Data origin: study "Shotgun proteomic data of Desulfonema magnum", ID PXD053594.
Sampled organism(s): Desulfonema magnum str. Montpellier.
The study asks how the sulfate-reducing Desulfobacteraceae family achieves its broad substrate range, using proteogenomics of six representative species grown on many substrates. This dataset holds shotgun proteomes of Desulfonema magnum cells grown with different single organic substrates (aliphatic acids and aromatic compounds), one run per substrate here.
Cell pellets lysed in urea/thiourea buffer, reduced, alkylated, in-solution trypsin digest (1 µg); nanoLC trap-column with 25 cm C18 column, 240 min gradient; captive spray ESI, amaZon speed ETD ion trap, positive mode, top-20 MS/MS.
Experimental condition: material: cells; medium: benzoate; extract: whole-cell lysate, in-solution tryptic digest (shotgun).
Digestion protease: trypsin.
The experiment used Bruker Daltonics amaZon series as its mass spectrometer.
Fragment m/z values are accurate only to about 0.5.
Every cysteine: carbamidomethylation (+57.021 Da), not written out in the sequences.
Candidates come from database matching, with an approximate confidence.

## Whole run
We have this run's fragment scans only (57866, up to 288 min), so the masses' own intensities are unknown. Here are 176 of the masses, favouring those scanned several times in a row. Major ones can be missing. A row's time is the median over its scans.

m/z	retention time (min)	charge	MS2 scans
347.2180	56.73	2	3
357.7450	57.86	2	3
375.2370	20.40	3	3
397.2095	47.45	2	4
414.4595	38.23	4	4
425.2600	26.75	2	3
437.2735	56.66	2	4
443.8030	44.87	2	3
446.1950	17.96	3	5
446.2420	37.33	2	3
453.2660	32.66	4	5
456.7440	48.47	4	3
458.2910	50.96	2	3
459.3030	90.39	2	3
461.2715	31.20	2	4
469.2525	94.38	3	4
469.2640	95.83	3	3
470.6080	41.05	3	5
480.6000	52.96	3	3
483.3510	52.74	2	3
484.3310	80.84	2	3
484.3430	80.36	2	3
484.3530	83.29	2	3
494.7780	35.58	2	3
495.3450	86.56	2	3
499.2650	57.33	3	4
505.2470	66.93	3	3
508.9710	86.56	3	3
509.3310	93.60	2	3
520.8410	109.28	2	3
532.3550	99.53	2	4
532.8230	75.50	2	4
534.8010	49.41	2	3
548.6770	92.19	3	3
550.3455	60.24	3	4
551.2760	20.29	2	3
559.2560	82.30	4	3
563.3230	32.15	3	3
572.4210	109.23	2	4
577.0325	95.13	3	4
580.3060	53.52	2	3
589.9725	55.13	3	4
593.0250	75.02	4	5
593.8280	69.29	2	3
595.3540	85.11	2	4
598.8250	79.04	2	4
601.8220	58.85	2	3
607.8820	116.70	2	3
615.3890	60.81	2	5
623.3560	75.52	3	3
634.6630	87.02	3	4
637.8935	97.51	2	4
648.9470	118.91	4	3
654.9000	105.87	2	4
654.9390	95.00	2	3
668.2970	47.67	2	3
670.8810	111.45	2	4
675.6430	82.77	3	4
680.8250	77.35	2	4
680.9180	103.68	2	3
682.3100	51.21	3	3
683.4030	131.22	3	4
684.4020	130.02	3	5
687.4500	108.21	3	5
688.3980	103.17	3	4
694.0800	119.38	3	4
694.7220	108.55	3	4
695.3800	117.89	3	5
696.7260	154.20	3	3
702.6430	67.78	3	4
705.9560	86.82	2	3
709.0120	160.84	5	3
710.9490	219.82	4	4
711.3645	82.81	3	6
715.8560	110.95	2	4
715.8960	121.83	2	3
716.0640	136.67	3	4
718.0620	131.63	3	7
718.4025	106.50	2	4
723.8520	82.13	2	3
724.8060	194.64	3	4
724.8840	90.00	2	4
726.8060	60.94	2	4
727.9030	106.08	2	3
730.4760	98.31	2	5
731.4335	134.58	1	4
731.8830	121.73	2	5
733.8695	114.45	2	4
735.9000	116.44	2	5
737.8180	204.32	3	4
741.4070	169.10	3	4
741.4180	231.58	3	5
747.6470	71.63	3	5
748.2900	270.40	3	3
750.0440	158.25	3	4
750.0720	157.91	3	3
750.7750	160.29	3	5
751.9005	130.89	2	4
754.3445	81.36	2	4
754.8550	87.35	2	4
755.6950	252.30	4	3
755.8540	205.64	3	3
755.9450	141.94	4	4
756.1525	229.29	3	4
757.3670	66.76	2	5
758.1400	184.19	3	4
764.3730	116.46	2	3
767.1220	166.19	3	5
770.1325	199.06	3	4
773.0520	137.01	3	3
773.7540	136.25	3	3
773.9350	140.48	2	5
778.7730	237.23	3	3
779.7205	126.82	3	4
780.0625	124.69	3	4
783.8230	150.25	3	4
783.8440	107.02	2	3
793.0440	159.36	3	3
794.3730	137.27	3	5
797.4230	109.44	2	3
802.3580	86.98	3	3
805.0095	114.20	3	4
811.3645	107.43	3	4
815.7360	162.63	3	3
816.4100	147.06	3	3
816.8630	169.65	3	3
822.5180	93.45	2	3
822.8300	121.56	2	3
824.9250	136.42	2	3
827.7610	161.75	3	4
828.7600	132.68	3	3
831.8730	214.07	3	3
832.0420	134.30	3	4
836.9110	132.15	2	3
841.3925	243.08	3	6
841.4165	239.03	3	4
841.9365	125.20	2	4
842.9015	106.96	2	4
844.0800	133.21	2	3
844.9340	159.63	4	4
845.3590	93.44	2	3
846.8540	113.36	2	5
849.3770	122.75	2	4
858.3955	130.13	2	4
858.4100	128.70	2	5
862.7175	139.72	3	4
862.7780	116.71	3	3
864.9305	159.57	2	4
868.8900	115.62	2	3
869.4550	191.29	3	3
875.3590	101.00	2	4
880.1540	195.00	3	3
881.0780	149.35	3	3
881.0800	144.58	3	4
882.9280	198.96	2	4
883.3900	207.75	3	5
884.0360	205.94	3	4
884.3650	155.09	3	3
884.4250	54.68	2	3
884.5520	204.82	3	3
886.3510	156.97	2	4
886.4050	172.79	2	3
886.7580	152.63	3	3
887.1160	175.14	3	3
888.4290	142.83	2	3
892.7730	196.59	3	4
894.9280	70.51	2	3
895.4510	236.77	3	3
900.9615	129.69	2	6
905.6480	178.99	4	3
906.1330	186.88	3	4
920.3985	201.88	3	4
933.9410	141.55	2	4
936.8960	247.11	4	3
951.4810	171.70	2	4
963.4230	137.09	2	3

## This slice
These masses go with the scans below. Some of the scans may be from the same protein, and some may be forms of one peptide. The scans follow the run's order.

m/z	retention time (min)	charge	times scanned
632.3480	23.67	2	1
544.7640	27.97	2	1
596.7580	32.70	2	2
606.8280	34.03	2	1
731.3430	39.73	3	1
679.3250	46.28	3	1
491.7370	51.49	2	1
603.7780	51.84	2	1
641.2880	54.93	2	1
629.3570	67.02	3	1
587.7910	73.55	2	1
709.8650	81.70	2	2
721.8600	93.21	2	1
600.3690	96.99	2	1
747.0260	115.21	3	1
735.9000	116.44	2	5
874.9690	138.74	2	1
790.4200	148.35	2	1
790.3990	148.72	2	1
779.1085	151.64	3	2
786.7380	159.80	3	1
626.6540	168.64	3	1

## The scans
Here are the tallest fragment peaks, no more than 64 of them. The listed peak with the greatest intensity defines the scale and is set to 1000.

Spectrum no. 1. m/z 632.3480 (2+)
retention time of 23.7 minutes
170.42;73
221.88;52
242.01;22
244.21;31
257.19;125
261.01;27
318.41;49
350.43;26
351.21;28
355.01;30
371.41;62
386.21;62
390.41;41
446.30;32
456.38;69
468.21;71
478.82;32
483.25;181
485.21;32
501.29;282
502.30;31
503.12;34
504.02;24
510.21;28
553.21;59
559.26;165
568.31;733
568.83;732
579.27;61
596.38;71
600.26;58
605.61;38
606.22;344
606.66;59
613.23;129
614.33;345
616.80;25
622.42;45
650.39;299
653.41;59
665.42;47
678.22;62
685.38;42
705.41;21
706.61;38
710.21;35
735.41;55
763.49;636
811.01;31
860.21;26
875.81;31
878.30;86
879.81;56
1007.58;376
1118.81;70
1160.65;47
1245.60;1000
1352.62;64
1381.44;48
Fragment matches:
mz,ion
553.21,y4
650.39,y5 +P
763.49,y6 +L
878.30,y7 +D
1007.58,y8 +E
568.31,y9++ +K
257.19,b2 +KK
386.21,b3 +E
501.29,b4 +D
614.33,b5 +L
559.26,y9-H2O++
483.25,b4-H2O
596.38,b5-H2O
502.30,b4 isotope
Best match: KKEDLPYNTR [99%]

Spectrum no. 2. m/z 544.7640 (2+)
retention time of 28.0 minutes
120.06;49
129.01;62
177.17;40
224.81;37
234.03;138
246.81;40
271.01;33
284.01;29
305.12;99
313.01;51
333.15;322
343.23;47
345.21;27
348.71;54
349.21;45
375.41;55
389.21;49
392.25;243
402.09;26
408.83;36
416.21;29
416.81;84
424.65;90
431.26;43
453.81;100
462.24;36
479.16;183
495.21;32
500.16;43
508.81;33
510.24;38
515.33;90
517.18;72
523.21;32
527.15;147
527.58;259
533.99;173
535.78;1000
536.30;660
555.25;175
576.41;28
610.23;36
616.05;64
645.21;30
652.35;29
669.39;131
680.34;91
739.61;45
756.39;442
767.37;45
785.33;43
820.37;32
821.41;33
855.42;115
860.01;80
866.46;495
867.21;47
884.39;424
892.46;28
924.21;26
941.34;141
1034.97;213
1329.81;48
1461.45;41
Fragment matches:
mz,ion
234.03,y2 +SK
392.25,y4 +SA
555.25,y5 +Y
669.39,y6 +N
756.39,y7 +S
884.39,y8 +Q
941.34,y9 +G
333.15,b3 +FGQ
533.99,b5 +SN
855.42,b8 +YSA
129.01,y1-H2O
652.35,y6-NH3
402.09,b4-H2O
517.18,b5-NH3
680.34,b6-NH3
767.37,b7-NH3
177.17,a2
305.12,y3 or a3
535.78,precursor-H2O++
Best match: FGQSNYSASK [99%]

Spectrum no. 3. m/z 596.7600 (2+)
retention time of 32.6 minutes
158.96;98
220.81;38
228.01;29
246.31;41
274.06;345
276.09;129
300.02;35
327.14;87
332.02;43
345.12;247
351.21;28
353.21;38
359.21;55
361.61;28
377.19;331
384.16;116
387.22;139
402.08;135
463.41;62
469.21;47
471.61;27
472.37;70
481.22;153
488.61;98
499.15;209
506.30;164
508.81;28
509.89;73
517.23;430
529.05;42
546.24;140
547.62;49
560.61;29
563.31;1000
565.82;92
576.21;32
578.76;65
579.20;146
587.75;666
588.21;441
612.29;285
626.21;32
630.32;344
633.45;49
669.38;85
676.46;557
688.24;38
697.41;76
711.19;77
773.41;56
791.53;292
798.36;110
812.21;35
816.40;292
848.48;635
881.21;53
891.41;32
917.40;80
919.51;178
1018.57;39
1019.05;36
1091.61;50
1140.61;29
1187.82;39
Fragment matches:
mz,ion
276.09,y2 +TR
377.19,y3 +T
506.30,y4 +E
563.31,y5 +G
676.46,y6 +L
791.53,y7 +D
848.48,y8 +G
919.51,y9 +A
1091.61,y11 +GD
158.96,b2 +TG
274.06,b3 +D
345.12,b4 +A
402.08,b5 +G
517.23,b6 +D
630.32,b7 +L
816.40,b9 +GE
917.40,b10 +T
1018.57,b11 +T
359.21,y3-H2O
773.41,y7-H2O
387.22,y7-H2O++
327.14,b4-H2O
384.16,b5-H2O
499.15,b6-H2O
612.29,b7-H2O
669.38,b8-H2O
798.36,b9-H2O
246.31,a3
546.24,y5-NH3 or y11++
587.75,precursor-H2O++
Best match: TGDAGDLGETTR [99%]

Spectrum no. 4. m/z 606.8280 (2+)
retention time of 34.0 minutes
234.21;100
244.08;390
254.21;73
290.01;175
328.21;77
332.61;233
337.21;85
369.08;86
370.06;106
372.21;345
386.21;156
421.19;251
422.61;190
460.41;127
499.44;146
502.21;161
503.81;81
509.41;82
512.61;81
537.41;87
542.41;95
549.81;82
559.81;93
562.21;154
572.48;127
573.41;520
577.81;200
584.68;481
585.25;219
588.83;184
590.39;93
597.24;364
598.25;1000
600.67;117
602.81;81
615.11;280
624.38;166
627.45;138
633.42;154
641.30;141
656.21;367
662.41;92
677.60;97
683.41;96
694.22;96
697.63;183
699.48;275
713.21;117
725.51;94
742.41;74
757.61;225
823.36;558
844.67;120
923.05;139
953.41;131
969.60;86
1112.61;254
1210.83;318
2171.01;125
Fragment matches:
mz,ion
244.08,y2 +PK
372.21,y3 +K
572.48,y5 +TV
757.61,y7 +GQ
844.67,y8 +S
422.61,y8++
502.21,y10++ +GT
369.08,b4
641.30,b7 +SGQ
742.41,b8 +T
969.60,b10 +VK
683.41,y6-NH3
542.41,y11-H2O++
823.36,b9-H2O
598.25,precursor-H2O++
Best match: [Gln->pyro-Glu]-QVGTSGQTVKPK [99%]

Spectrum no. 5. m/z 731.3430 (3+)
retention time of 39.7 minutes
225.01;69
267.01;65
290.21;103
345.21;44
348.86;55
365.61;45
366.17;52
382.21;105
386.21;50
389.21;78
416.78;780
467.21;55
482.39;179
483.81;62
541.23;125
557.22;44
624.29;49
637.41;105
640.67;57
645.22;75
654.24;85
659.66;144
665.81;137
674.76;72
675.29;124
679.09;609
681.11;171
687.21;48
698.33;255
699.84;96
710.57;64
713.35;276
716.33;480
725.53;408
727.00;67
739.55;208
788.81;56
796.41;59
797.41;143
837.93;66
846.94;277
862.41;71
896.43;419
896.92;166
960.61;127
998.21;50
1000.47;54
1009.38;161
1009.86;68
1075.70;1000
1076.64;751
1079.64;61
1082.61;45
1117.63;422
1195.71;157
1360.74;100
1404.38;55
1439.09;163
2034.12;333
Fragment matches:
mz,ion
1075.70,y10
624.29,y12++ +GD
675.29,y13++ +T
796.41,y15++ +DK
846.94,y16++ +T
896.43,y17++ +V
960.61,y18++ +Q
2034.12,y20 +GG
679.09,y20+++
716.33,b8
1117.63,b12
1360.74,b15 +AGD
681.11,b15++
1009.86,b21++
665.81,y13-H2O++
837.93,y16-H2O++
482.39,b6-H2O
698.33,b8-H2O
416.78,y12+++ or y7++
725.53,precursor-H2O+++
1076.64,y10 isotope
Best match: SAGGQVTDKTGDAGDLGETTRR [99%]

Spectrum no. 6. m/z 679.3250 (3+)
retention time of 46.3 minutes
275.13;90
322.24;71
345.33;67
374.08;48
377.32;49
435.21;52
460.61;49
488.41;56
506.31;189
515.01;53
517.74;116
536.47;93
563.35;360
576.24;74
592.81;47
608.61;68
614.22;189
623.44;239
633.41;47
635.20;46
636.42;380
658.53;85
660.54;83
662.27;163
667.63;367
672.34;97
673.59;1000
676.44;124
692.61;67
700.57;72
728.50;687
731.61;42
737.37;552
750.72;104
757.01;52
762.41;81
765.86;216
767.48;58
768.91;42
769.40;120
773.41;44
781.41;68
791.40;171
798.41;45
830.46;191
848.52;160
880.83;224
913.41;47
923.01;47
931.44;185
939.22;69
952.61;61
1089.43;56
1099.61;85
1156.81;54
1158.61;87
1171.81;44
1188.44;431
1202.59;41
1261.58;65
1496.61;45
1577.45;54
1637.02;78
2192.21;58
Relative to scan 3, the neutral mass is about 843.45 Da heavier. Recurring here: scan 3's y3, y4, y5, y6, y7 and y8. Shifted by that mass: that scan's b4 to 1188.44 (b13 here).
Fragment matches:
mz,ion
377.32,y3 +TTR
506.31,y4 +E
563.35,y5 +G
676.44,y6 +L
791.40,y7 +D
848.52,y8 +G
517.74,y10++ +DA
768.91,y15++
1188.44,b13
623.44,b14++ +G
737.37,b16++ +DL
765.86,b17++ +G
880.83,b19++ +ET
931.44,b20++ +T
488.41,y4-H2O
658.53,y6-H2O
773.41,y7-H2O
1099.61,b12-H2O
614.22,b14-H2O++
728.50,b16-H2O++
757.01,b17-H2O++
830.46,b18++ or y8-H2O
673.59,precursor-H2O+++
Best match: SAGGQVTDKTGDAGDLGETTR [99%]

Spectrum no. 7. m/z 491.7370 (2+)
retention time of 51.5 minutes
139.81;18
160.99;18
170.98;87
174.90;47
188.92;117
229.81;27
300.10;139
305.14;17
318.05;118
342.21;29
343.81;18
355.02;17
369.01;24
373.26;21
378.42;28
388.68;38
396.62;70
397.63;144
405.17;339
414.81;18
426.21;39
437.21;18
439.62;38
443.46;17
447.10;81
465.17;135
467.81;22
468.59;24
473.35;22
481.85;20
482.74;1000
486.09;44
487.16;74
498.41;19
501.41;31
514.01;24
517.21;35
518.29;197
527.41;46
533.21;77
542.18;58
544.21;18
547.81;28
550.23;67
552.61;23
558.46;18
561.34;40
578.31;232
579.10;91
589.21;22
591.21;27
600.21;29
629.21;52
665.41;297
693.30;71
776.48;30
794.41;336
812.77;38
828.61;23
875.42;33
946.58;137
Fragment matches:
mz,ion
405.17,y3 +DDR
518.29,y4 +L
665.41,y5 +F
794.41,y6 +E
397.63,y6++
188.92,b2 +ST
318.05,b3 +E
465.17,b4 +F
578.31,b5 +L
693.30,b6 +D
170.98,b2-H2O
300.10,b3-H2O
447.10,b4-H2O
482.74,precursor-H2O++
Best match: STEFLDDR [99%]

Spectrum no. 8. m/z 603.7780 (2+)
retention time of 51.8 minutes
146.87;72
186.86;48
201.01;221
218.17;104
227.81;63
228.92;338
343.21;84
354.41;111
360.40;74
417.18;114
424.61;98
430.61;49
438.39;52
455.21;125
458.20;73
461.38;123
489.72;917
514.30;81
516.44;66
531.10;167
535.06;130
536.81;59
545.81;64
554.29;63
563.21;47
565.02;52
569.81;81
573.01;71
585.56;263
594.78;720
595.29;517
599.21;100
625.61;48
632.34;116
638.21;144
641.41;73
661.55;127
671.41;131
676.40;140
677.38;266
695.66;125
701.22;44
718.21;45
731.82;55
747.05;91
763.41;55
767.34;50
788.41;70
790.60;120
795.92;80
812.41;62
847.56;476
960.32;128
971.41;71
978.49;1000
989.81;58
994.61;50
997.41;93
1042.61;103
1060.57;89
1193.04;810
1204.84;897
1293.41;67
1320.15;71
Fragment matches:
mz,ion
218.17,y2 +AK
676.40,y6
790.60,y7 +N
847.56,y8 +G
424.61,y8++
978.49,y9 +M
489.72,y9++
554.29,y10++ +E
228.92,b2 +VE
360.40,b3 +M
417.18,b4 +G
531.10,b5 +N
632.34,b6 +T
1060.57,b10
514.30,b5-NH3
971.41,b9-H2O
1042.61,b10-H2O
201.01,a2 or y2-NH3
594.78,precursor-H2O++
Best match: VEMGNTDELAK [99%]

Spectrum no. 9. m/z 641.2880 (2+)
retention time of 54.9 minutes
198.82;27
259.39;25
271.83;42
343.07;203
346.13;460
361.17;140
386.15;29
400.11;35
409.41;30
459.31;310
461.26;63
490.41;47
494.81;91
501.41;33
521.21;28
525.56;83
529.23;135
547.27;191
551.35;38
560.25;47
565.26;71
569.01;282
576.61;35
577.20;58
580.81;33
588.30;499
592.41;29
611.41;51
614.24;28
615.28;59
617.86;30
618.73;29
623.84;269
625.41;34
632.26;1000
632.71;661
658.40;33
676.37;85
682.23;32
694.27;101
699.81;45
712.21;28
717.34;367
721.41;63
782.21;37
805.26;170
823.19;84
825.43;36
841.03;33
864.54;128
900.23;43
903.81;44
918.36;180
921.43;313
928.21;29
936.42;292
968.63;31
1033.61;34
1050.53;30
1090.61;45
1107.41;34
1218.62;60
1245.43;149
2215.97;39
Fragment matches:
mz,ion
346.13,y3 +GNR
459.31,y4 +I
588.30,y5 +E
717.34,y6 +E
864.54,y7 +F
921.43,y8 +G
461.26,y8++
1050.53,y9 +E
525.56,y9++
361.17,b4
565.26,b6 +GF
694.27,b7 +E
823.19,b8 +E
936.42,b9 +I
1107.41,b11 +GN
1033.61,y9-NH3
560.25,y10-H2O++
343.07,b4-H2O
400.11,b5-H2O
547.27,b6-H2O
676.37,b7-H2O
805.26,b8-H2O
918.36,b9-H2O
632.26,precursor-H2O++
Best match: SGSEGFEEIGNR [99%]

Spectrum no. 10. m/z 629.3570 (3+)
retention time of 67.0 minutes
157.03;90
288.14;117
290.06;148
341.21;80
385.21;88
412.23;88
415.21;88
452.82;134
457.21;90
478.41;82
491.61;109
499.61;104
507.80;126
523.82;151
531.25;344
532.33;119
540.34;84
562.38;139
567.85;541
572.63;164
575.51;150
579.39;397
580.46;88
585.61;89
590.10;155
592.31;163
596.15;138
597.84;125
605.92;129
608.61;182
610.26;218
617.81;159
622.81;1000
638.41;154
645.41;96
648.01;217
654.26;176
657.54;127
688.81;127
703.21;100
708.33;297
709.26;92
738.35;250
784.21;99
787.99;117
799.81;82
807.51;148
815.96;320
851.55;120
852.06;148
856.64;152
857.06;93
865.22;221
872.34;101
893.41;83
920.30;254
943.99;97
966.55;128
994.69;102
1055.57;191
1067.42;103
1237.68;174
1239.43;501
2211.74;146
Fragment matches:
mz,ion
288.14,y2 +IR
579.39,y5 +PGH
290.06,y5++
708.33,y6 +E
920.30,y8 +LV
341.21,y9+++ +T
575.51,y11++ +GA
738.35,y14++ +TSH
815.96,y16++ +GV
851.55,y17++ +A
567.85,y17+++
605.92,y18+++ +I
412.23,b5
865.22,b10
966.55,b11 +T
540.34,b12++ +L
590.10,b13++ +V
654.26,b14++ +E
703.21,b15++ +P
799.81,b17++ +GH
856.64,b18++ +I
531.25,b12-H2O++
645.41,b14-H2O++
157.03,a2 or y1-H2O
807.51,y7 or y16-NH3++
580.46,y5 isotope
709.26,y6 isotope
Best match: AIAGVTSHGATLVEPGHIR [99%]

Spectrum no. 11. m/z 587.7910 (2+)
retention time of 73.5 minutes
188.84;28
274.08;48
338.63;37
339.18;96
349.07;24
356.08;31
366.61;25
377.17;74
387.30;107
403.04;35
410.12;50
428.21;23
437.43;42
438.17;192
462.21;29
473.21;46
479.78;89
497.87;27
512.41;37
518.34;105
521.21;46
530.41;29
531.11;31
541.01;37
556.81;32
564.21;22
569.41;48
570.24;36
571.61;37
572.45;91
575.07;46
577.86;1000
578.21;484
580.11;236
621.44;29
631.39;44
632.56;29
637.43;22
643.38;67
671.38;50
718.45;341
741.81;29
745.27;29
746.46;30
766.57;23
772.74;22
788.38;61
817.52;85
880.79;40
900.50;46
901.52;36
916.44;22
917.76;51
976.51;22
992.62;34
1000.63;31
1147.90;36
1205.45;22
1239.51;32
Fragment matches:
mz,ion
387.30,y3 +LVR
572.45,y5 +NA
671.38,y6 +V
479.78,y9++ +GDD
530.41,y10++ +T
788.38,b8
1000.63,b10 +LV
Best match: DTGDDVNALVR [90%]

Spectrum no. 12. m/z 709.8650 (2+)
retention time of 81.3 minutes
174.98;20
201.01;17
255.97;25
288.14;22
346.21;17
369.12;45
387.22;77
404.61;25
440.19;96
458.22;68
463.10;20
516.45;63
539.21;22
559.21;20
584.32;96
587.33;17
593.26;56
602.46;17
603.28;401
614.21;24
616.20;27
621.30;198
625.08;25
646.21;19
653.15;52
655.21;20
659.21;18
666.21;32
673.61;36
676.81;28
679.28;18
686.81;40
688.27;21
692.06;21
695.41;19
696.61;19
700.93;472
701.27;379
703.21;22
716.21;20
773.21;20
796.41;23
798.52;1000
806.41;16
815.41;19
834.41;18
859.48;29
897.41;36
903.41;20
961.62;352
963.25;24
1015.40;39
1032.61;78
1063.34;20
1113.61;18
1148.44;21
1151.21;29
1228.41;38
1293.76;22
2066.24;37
Fragment matches:
mz,ion
174.98,y1 +R
288.14,y2 +I
516.45,y4 +EV
587.33,y5 +A
798.52,y7 +PN
961.62,y8 +Y
625.08,y11++ +TDA
458.22,b5
621.30,b6 +Y
903.41,b9 +PNA
369.12,b4-H2O
440.19,b5-H2O
603.28,b6-H2O
815.41,b8-NH3
1113.61,b11-H2O
593.26,a6
700.93,precursor-H2O++
Best match: IGTDAYPNAEVIR [99%]

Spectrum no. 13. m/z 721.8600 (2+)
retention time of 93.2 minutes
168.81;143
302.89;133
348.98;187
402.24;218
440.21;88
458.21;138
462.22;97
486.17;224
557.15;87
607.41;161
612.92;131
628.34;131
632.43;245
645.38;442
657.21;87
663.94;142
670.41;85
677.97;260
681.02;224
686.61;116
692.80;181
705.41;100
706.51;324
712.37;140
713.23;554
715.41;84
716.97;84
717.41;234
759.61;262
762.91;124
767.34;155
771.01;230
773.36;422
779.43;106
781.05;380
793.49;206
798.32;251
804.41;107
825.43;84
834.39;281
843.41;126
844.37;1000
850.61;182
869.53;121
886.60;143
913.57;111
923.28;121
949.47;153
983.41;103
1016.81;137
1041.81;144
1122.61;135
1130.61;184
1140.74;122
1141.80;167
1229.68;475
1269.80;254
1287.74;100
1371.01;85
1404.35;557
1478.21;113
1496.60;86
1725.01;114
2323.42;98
Fragment matches:
mz,ion
402.24,y3 +VQR
645.38,y5 +DQ
773.36,y6 +Q
886.60,y7 +I
1130.61,y9 +DE
1229.68,y10 +V
557.15,b5
670.41,b6 +I
798.32,b7 +Q
913.57,b8 +D
628.34,y5-NH3
869.53,y7-NH3
1122.61,b10-H2O
713.23,precursor-H2O++
Best match: NVVDEIQDQVQR [99%]

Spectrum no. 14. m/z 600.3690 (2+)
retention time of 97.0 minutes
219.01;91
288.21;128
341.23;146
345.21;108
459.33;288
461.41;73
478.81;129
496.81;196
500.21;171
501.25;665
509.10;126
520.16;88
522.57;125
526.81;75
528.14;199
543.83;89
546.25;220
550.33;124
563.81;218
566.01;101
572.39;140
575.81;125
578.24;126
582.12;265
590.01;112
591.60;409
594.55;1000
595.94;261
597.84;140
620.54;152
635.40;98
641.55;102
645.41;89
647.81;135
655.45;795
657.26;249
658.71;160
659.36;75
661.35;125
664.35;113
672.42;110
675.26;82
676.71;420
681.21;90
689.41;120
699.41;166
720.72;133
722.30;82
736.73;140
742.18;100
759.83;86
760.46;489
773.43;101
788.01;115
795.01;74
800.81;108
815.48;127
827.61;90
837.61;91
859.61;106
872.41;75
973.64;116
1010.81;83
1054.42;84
Fragment matches:
mz,ion
288.21,y2 +LR
345.21,y3 +G
459.33,y4 +N
572.39,y5 +I
659.36,y6 +S
760.46,y7 +T
859.61,y8 +V
973.64,y9 +N
543.83,y10++ +I
341.23,b3 +IIN
591.60,precursor-H2O++
Best match: IINVTSINGLR [99%]

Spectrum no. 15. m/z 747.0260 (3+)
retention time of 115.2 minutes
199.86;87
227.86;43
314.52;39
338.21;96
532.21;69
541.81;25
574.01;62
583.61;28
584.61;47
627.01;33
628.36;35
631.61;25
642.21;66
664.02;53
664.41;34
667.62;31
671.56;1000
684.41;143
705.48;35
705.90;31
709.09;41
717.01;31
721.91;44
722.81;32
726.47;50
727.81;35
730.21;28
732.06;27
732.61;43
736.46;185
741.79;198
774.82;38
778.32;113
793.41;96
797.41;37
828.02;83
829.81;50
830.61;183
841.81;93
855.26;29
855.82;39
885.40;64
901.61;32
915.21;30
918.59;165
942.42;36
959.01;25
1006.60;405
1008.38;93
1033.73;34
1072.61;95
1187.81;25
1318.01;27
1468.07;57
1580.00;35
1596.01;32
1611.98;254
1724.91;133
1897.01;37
Fragment matches:
mz,ion
628.36,y5
721.91,y11++
778.32,y12++ +L
828.02,y13++ +V
1006.60,y16++ +PFL
671.56,y16+++
709.09,y17+++ +L
684.41,b6
1611.98,b13
Best match: NLPFLVLCNHCENPPCVR [90%]

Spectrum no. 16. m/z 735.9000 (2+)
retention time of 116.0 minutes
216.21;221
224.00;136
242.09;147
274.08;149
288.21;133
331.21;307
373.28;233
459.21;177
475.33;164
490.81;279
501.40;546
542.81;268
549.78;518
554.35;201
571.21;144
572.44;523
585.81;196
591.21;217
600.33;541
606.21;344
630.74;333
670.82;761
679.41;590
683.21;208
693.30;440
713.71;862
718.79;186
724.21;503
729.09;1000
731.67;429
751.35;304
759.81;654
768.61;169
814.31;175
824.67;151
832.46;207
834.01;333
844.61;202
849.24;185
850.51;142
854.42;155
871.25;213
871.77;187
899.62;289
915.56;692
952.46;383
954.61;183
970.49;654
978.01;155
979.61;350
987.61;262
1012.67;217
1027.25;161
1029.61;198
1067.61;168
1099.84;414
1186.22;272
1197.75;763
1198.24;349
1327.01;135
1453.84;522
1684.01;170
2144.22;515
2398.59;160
Fragment matches:
mz,ion
274.08,y2 +VR
373.28,y3 +V
501.40,y5 +GA
600.33,y6 +V
713.71,y7 +I
899.62,y9 +GE
1012.67,y10 +I
571.21,y11++ +Q
331.21,b3 +NSE
459.21,b4 +Q
572.44,b5 +I
871.25,b8 +GEI
970.49,b9 +V
1197.75,b12 +GAV
824.67,y8-H2O
554.35,b5-H2O
854.42,b8-NH3
952.46,b9-H2O
Best match: NSEQIGEIVGAVVR [99%]

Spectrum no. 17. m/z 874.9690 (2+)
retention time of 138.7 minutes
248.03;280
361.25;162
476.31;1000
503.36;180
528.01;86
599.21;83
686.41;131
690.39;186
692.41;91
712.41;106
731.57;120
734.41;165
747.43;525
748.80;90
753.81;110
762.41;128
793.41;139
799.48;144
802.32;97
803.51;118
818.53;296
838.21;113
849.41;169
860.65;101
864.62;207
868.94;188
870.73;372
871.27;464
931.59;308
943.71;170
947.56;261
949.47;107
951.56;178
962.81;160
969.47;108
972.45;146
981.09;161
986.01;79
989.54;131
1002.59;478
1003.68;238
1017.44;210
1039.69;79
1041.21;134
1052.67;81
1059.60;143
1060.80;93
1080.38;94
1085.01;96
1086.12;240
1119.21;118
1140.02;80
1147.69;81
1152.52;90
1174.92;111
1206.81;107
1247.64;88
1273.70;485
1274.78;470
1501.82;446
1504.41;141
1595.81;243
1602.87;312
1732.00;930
Fragment matches:
mz,ion
361.25,y3 +ITK
476.31,y4 +D
690.39,y6 +DV
747.43,y7 +G
818.53,y8 +A
947.56,y9 +E
1147.69,y11 +EA
503.36,b4
731.57,b6 +VE
931.59,b8 +AE
1002.59,b9 +A
1059.60,b10 +G
1273.70,b12 +DV
1501.82,b14 +DI
1602.87,b15 +T
1003.68,b9 isotope
1060.80,b10 isotope
1274.78,b12 isotope
Best match: FLEIVEAEAGDVDITK [99%]

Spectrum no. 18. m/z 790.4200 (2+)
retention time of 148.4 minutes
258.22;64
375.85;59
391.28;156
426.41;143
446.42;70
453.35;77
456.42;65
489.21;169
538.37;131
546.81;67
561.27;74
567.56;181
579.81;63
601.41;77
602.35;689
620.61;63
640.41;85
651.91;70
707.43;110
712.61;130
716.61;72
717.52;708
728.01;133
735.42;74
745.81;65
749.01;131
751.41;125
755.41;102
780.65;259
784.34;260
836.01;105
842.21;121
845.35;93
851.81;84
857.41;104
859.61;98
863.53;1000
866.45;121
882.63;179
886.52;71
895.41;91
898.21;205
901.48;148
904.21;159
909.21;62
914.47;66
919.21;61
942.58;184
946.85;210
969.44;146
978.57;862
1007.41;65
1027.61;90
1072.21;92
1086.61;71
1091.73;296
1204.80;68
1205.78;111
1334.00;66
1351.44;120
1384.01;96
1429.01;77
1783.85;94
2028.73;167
Fragment matches:
mz,ion
391.28,y3 +SER
538.37,y4 +F
863.53,y7 +PEV
978.57,y8 +D
1091.73,y9 +L
1204.80,y10 +L
602.35,b5
717.52,b6 +D
Best match: FVELLDPEVFSER [99%]

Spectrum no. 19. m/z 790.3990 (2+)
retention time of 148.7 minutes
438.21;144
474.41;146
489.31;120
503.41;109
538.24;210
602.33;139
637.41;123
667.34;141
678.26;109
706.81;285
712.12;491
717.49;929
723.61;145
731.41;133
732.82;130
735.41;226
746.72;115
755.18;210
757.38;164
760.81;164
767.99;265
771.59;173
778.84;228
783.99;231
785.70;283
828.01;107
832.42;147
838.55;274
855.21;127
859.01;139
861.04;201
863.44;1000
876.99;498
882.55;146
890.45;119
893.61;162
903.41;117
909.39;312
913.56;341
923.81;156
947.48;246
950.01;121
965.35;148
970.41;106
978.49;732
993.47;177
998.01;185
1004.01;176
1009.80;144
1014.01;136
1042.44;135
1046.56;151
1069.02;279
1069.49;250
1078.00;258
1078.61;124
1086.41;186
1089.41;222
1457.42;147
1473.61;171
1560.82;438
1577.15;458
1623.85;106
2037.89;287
The same precursor as scan 18 and at about the same time. The peaks in common include that scan's b5, b6, y4, y7 and y8.
Fragment matches:
mz,ion
538.24,y4
637.41,y5 +V
863.44,y7 +PE
978.49,y8 +D
667.34,y11++ +ELL
489.31,b4
602.33,b5 +L
717.49,b6 +D
1042.44,b9 +PEV
Best match: FVELLDPEVFSER [99%]

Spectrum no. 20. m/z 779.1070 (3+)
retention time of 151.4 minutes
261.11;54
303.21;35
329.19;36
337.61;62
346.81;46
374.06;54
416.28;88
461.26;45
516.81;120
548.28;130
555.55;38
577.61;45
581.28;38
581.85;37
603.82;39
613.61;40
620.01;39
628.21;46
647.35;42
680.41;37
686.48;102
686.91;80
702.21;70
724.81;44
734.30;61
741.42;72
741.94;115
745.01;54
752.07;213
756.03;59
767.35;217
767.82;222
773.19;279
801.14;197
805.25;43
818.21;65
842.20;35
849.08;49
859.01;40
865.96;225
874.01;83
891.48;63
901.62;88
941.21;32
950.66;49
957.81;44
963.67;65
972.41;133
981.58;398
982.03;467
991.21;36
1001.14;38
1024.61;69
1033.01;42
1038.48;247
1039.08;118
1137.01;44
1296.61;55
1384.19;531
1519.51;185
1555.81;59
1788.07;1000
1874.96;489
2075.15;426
Fragment matches:
mz,ion
555.55,y5
346.81,y6++ +H
516.81,y9++ +NII
581.28,y10++ +E
801.14,y14++
865.96,y15++ +E
1788.07,y16 +G
1874.96,y17 +S
981.58,y18++ +S
2075.15,y19 +I
1038.48,y19++
261.11,b2 +IF
374.06,b3 +I
461.26,b4 +S
548.28,b5 +S
734.30,b7 +GE
901.62,y8-NH3
972.41,y18-H2O++
686.48,y19-H2O+++
773.19,precursor-H2O+++
Best match: IFISSGENNLVENIIHPVLAR [99%]

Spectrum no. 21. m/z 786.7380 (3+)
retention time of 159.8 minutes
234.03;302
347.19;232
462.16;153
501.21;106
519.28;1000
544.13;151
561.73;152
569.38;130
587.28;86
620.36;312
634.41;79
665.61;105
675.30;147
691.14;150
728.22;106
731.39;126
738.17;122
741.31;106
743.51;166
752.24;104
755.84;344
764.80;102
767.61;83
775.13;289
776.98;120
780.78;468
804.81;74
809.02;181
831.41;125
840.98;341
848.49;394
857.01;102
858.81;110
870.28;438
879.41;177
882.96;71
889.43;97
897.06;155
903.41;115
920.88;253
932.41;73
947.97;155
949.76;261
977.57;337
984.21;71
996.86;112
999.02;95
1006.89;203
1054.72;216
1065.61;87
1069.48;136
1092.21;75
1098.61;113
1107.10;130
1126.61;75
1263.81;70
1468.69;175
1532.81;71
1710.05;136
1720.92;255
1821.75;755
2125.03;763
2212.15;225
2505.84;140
Fragment matches:
mz,ion
234.03,y2 +SK
347.19,y3 +I
462.16,y4 +D
519.28,y5 +G
620.36,y6 +T
848.49,y8 +DL
977.57,y9 +E
743.51,y13++
857.01,y15++ +IN
544.13,b9++
691.14,b11++ +FF
755.84,b12++ +E
870.28,b14++ +DL
920.88,b15++ +T
1006.89,b17++ +GD
2125.03,b18 +I
501.21,y5-H2O
831.41,y8-NH3
1468.69,y13-NH3
1069.48,b9-H2O
1720.92,b14-H2O
731.39,a6
2212.15,b19 or y19-NH3
780.78,precursor-H2O+++
Best match: EQKPYINVDFFEDLTGDISK [99%]

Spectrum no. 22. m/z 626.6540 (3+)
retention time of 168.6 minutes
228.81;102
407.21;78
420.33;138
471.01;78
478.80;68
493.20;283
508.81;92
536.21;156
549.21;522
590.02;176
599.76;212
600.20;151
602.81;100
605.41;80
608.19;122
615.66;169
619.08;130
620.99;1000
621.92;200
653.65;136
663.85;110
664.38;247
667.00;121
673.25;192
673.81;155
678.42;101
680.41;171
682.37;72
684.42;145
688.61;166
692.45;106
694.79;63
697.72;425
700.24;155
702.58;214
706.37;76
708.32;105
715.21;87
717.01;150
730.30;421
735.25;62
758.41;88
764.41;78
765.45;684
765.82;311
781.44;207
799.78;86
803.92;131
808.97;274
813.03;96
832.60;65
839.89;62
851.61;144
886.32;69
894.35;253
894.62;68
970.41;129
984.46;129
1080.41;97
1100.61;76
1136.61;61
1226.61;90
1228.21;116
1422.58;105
Fragment matches:
mz,ion
420.33,y4
680.41,y6 +FL
781.44,y7 +T
894.35,y8 +I
590.02,y11++ +ANV
700.24,b7
984.46,b10 +ANV
493.20,b10++
549.21,b11++ +I
599.76,b12++ +T
673.25,b13++ +F
730.30,b14++ +L
765.45,b15++ +A
808.97,b16++ +S
764.41,y7-NH3
682.37,b7-H2O
664.38,b13-H2O++
620.99,precursor-H2O+++
Best match: VGEAEDVANVITFLASDK [90%]

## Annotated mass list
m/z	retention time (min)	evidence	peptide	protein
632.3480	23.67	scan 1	KKEDLPYNTR	purA
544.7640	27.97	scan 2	FGQSNYSASK	Beta-ketoacyl-ACP reductase (A0A975BQT5)
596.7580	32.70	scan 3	TGDAGDLGETTR	Electron transfer flavoprotein (A0A975BGC6)
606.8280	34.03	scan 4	[Gln->pyro-Glu]-QVGTSGQTVKPK	Electron transfer flavoprotein (A0A975BGC6)
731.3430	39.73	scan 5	SAGGQVTDKTGDAGDLGETTRR	Electron transfer flavoprotein (A0A975BGC6)
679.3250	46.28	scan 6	SAGGQVTDKTGDAGDLGETTR	Electron transfer flavoprotein (A0A975BGC6)
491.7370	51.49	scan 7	STEFLDDR	dsrO
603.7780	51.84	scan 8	VEMGNTDELAK	Methyl-accepting chemotaxis protein signailing-domain containing protein (A0A975BN90)
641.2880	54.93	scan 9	SGSEGFEEIGNR	HTH domain-containing protein, Cro/C1-type (A0A975GNE3)
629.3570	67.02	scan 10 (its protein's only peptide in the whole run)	AIAGVTSHGATLVEPGHIR	panE (rests on one peptide)
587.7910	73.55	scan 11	DTGDDVNALVR	Methyl-accepting chemotaxis protein signailing-domain containing protein (A0A975BN90)
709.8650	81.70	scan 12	IGTDAYPNAEVIR	Electron transfer flavoprotein (A0A975BGC6)
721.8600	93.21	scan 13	NVVDEIQDQVQR	Methyl-accepting chemotaxis protein signailing-domain containing protein (A0A975BN90)
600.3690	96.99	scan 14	IINVTSINGLR	Beta-ketoacyl-ACP reductase (A0A975BQT5)
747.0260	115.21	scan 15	NLPFLVLCNHCENPPCVR	dsrO
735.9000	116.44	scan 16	NSEQIGEIVGAVVR	Methyl-accepting chemotaxis protein signailing-domain containing protein (A0A975BN90)
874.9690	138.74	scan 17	FLEIVEAEAGDVDITK	Electron transfer flavoprotein (A0A975BGC6)
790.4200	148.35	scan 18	FVELLDPEVFSER	purA
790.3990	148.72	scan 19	FVELLDPEVFSER	purA
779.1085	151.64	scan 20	IFISSGENNLVENIIHPVLAR	acdA2
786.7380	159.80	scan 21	EQKPYINVDFFEDLTGDISK	HTH domain-containing protein, Cro/C1-type (A0A975GNE3)
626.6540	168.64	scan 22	VGEAEDVANVITFLASDK	Beta-ketoacyl-ACP reductase (A0A975BQT5)

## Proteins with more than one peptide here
- Scans 1, 18 and 19: 2 peptides of Adenylosuccinate synthetase (purA, A0A975BJN6). These scans cover residues 148-160 and 386-395 of its 429 residues.
- Scans 2, 14 and 22: 3 peptides of Beta-ketoacyl-ACP reductase (dnm_055550, A0A975BQT5). These scans cover residues 137-147, 150-159 and 215-232 of its 249 residues.
- Scans 3, 4, 5, 6, 12 and 17: 6 peptides of Electron transfer flavoprotein (dnm_006980, A0A975BGC6). These scans cover residues 60-72, 162-199 and 247-258 of its 319 residues.
- Scans 7 and 15: 2 peptides of Redox complex linked to DsrAB, iron-sulfur binding subunit (dsrO, A0A975GKP3). These scans cover residues 120-127 and 130-147 of its 276 residues.
- Scans 8, 11, 13 and 16: 4 peptides of Methyl-accepting chemotaxis protein signailing-domain containing protein (dnm_040700, A0A975BN90). These scans cover residues 19-29, 133-143, 165-178 and 227-238 of its 649 residues.
- Scans 9 and 21: 2 peptides of HTH domain-containing protein, Cro/C1-type (dnm_037060, A0A975GNE3). These scans cover residues 5-36 of its 212 residues.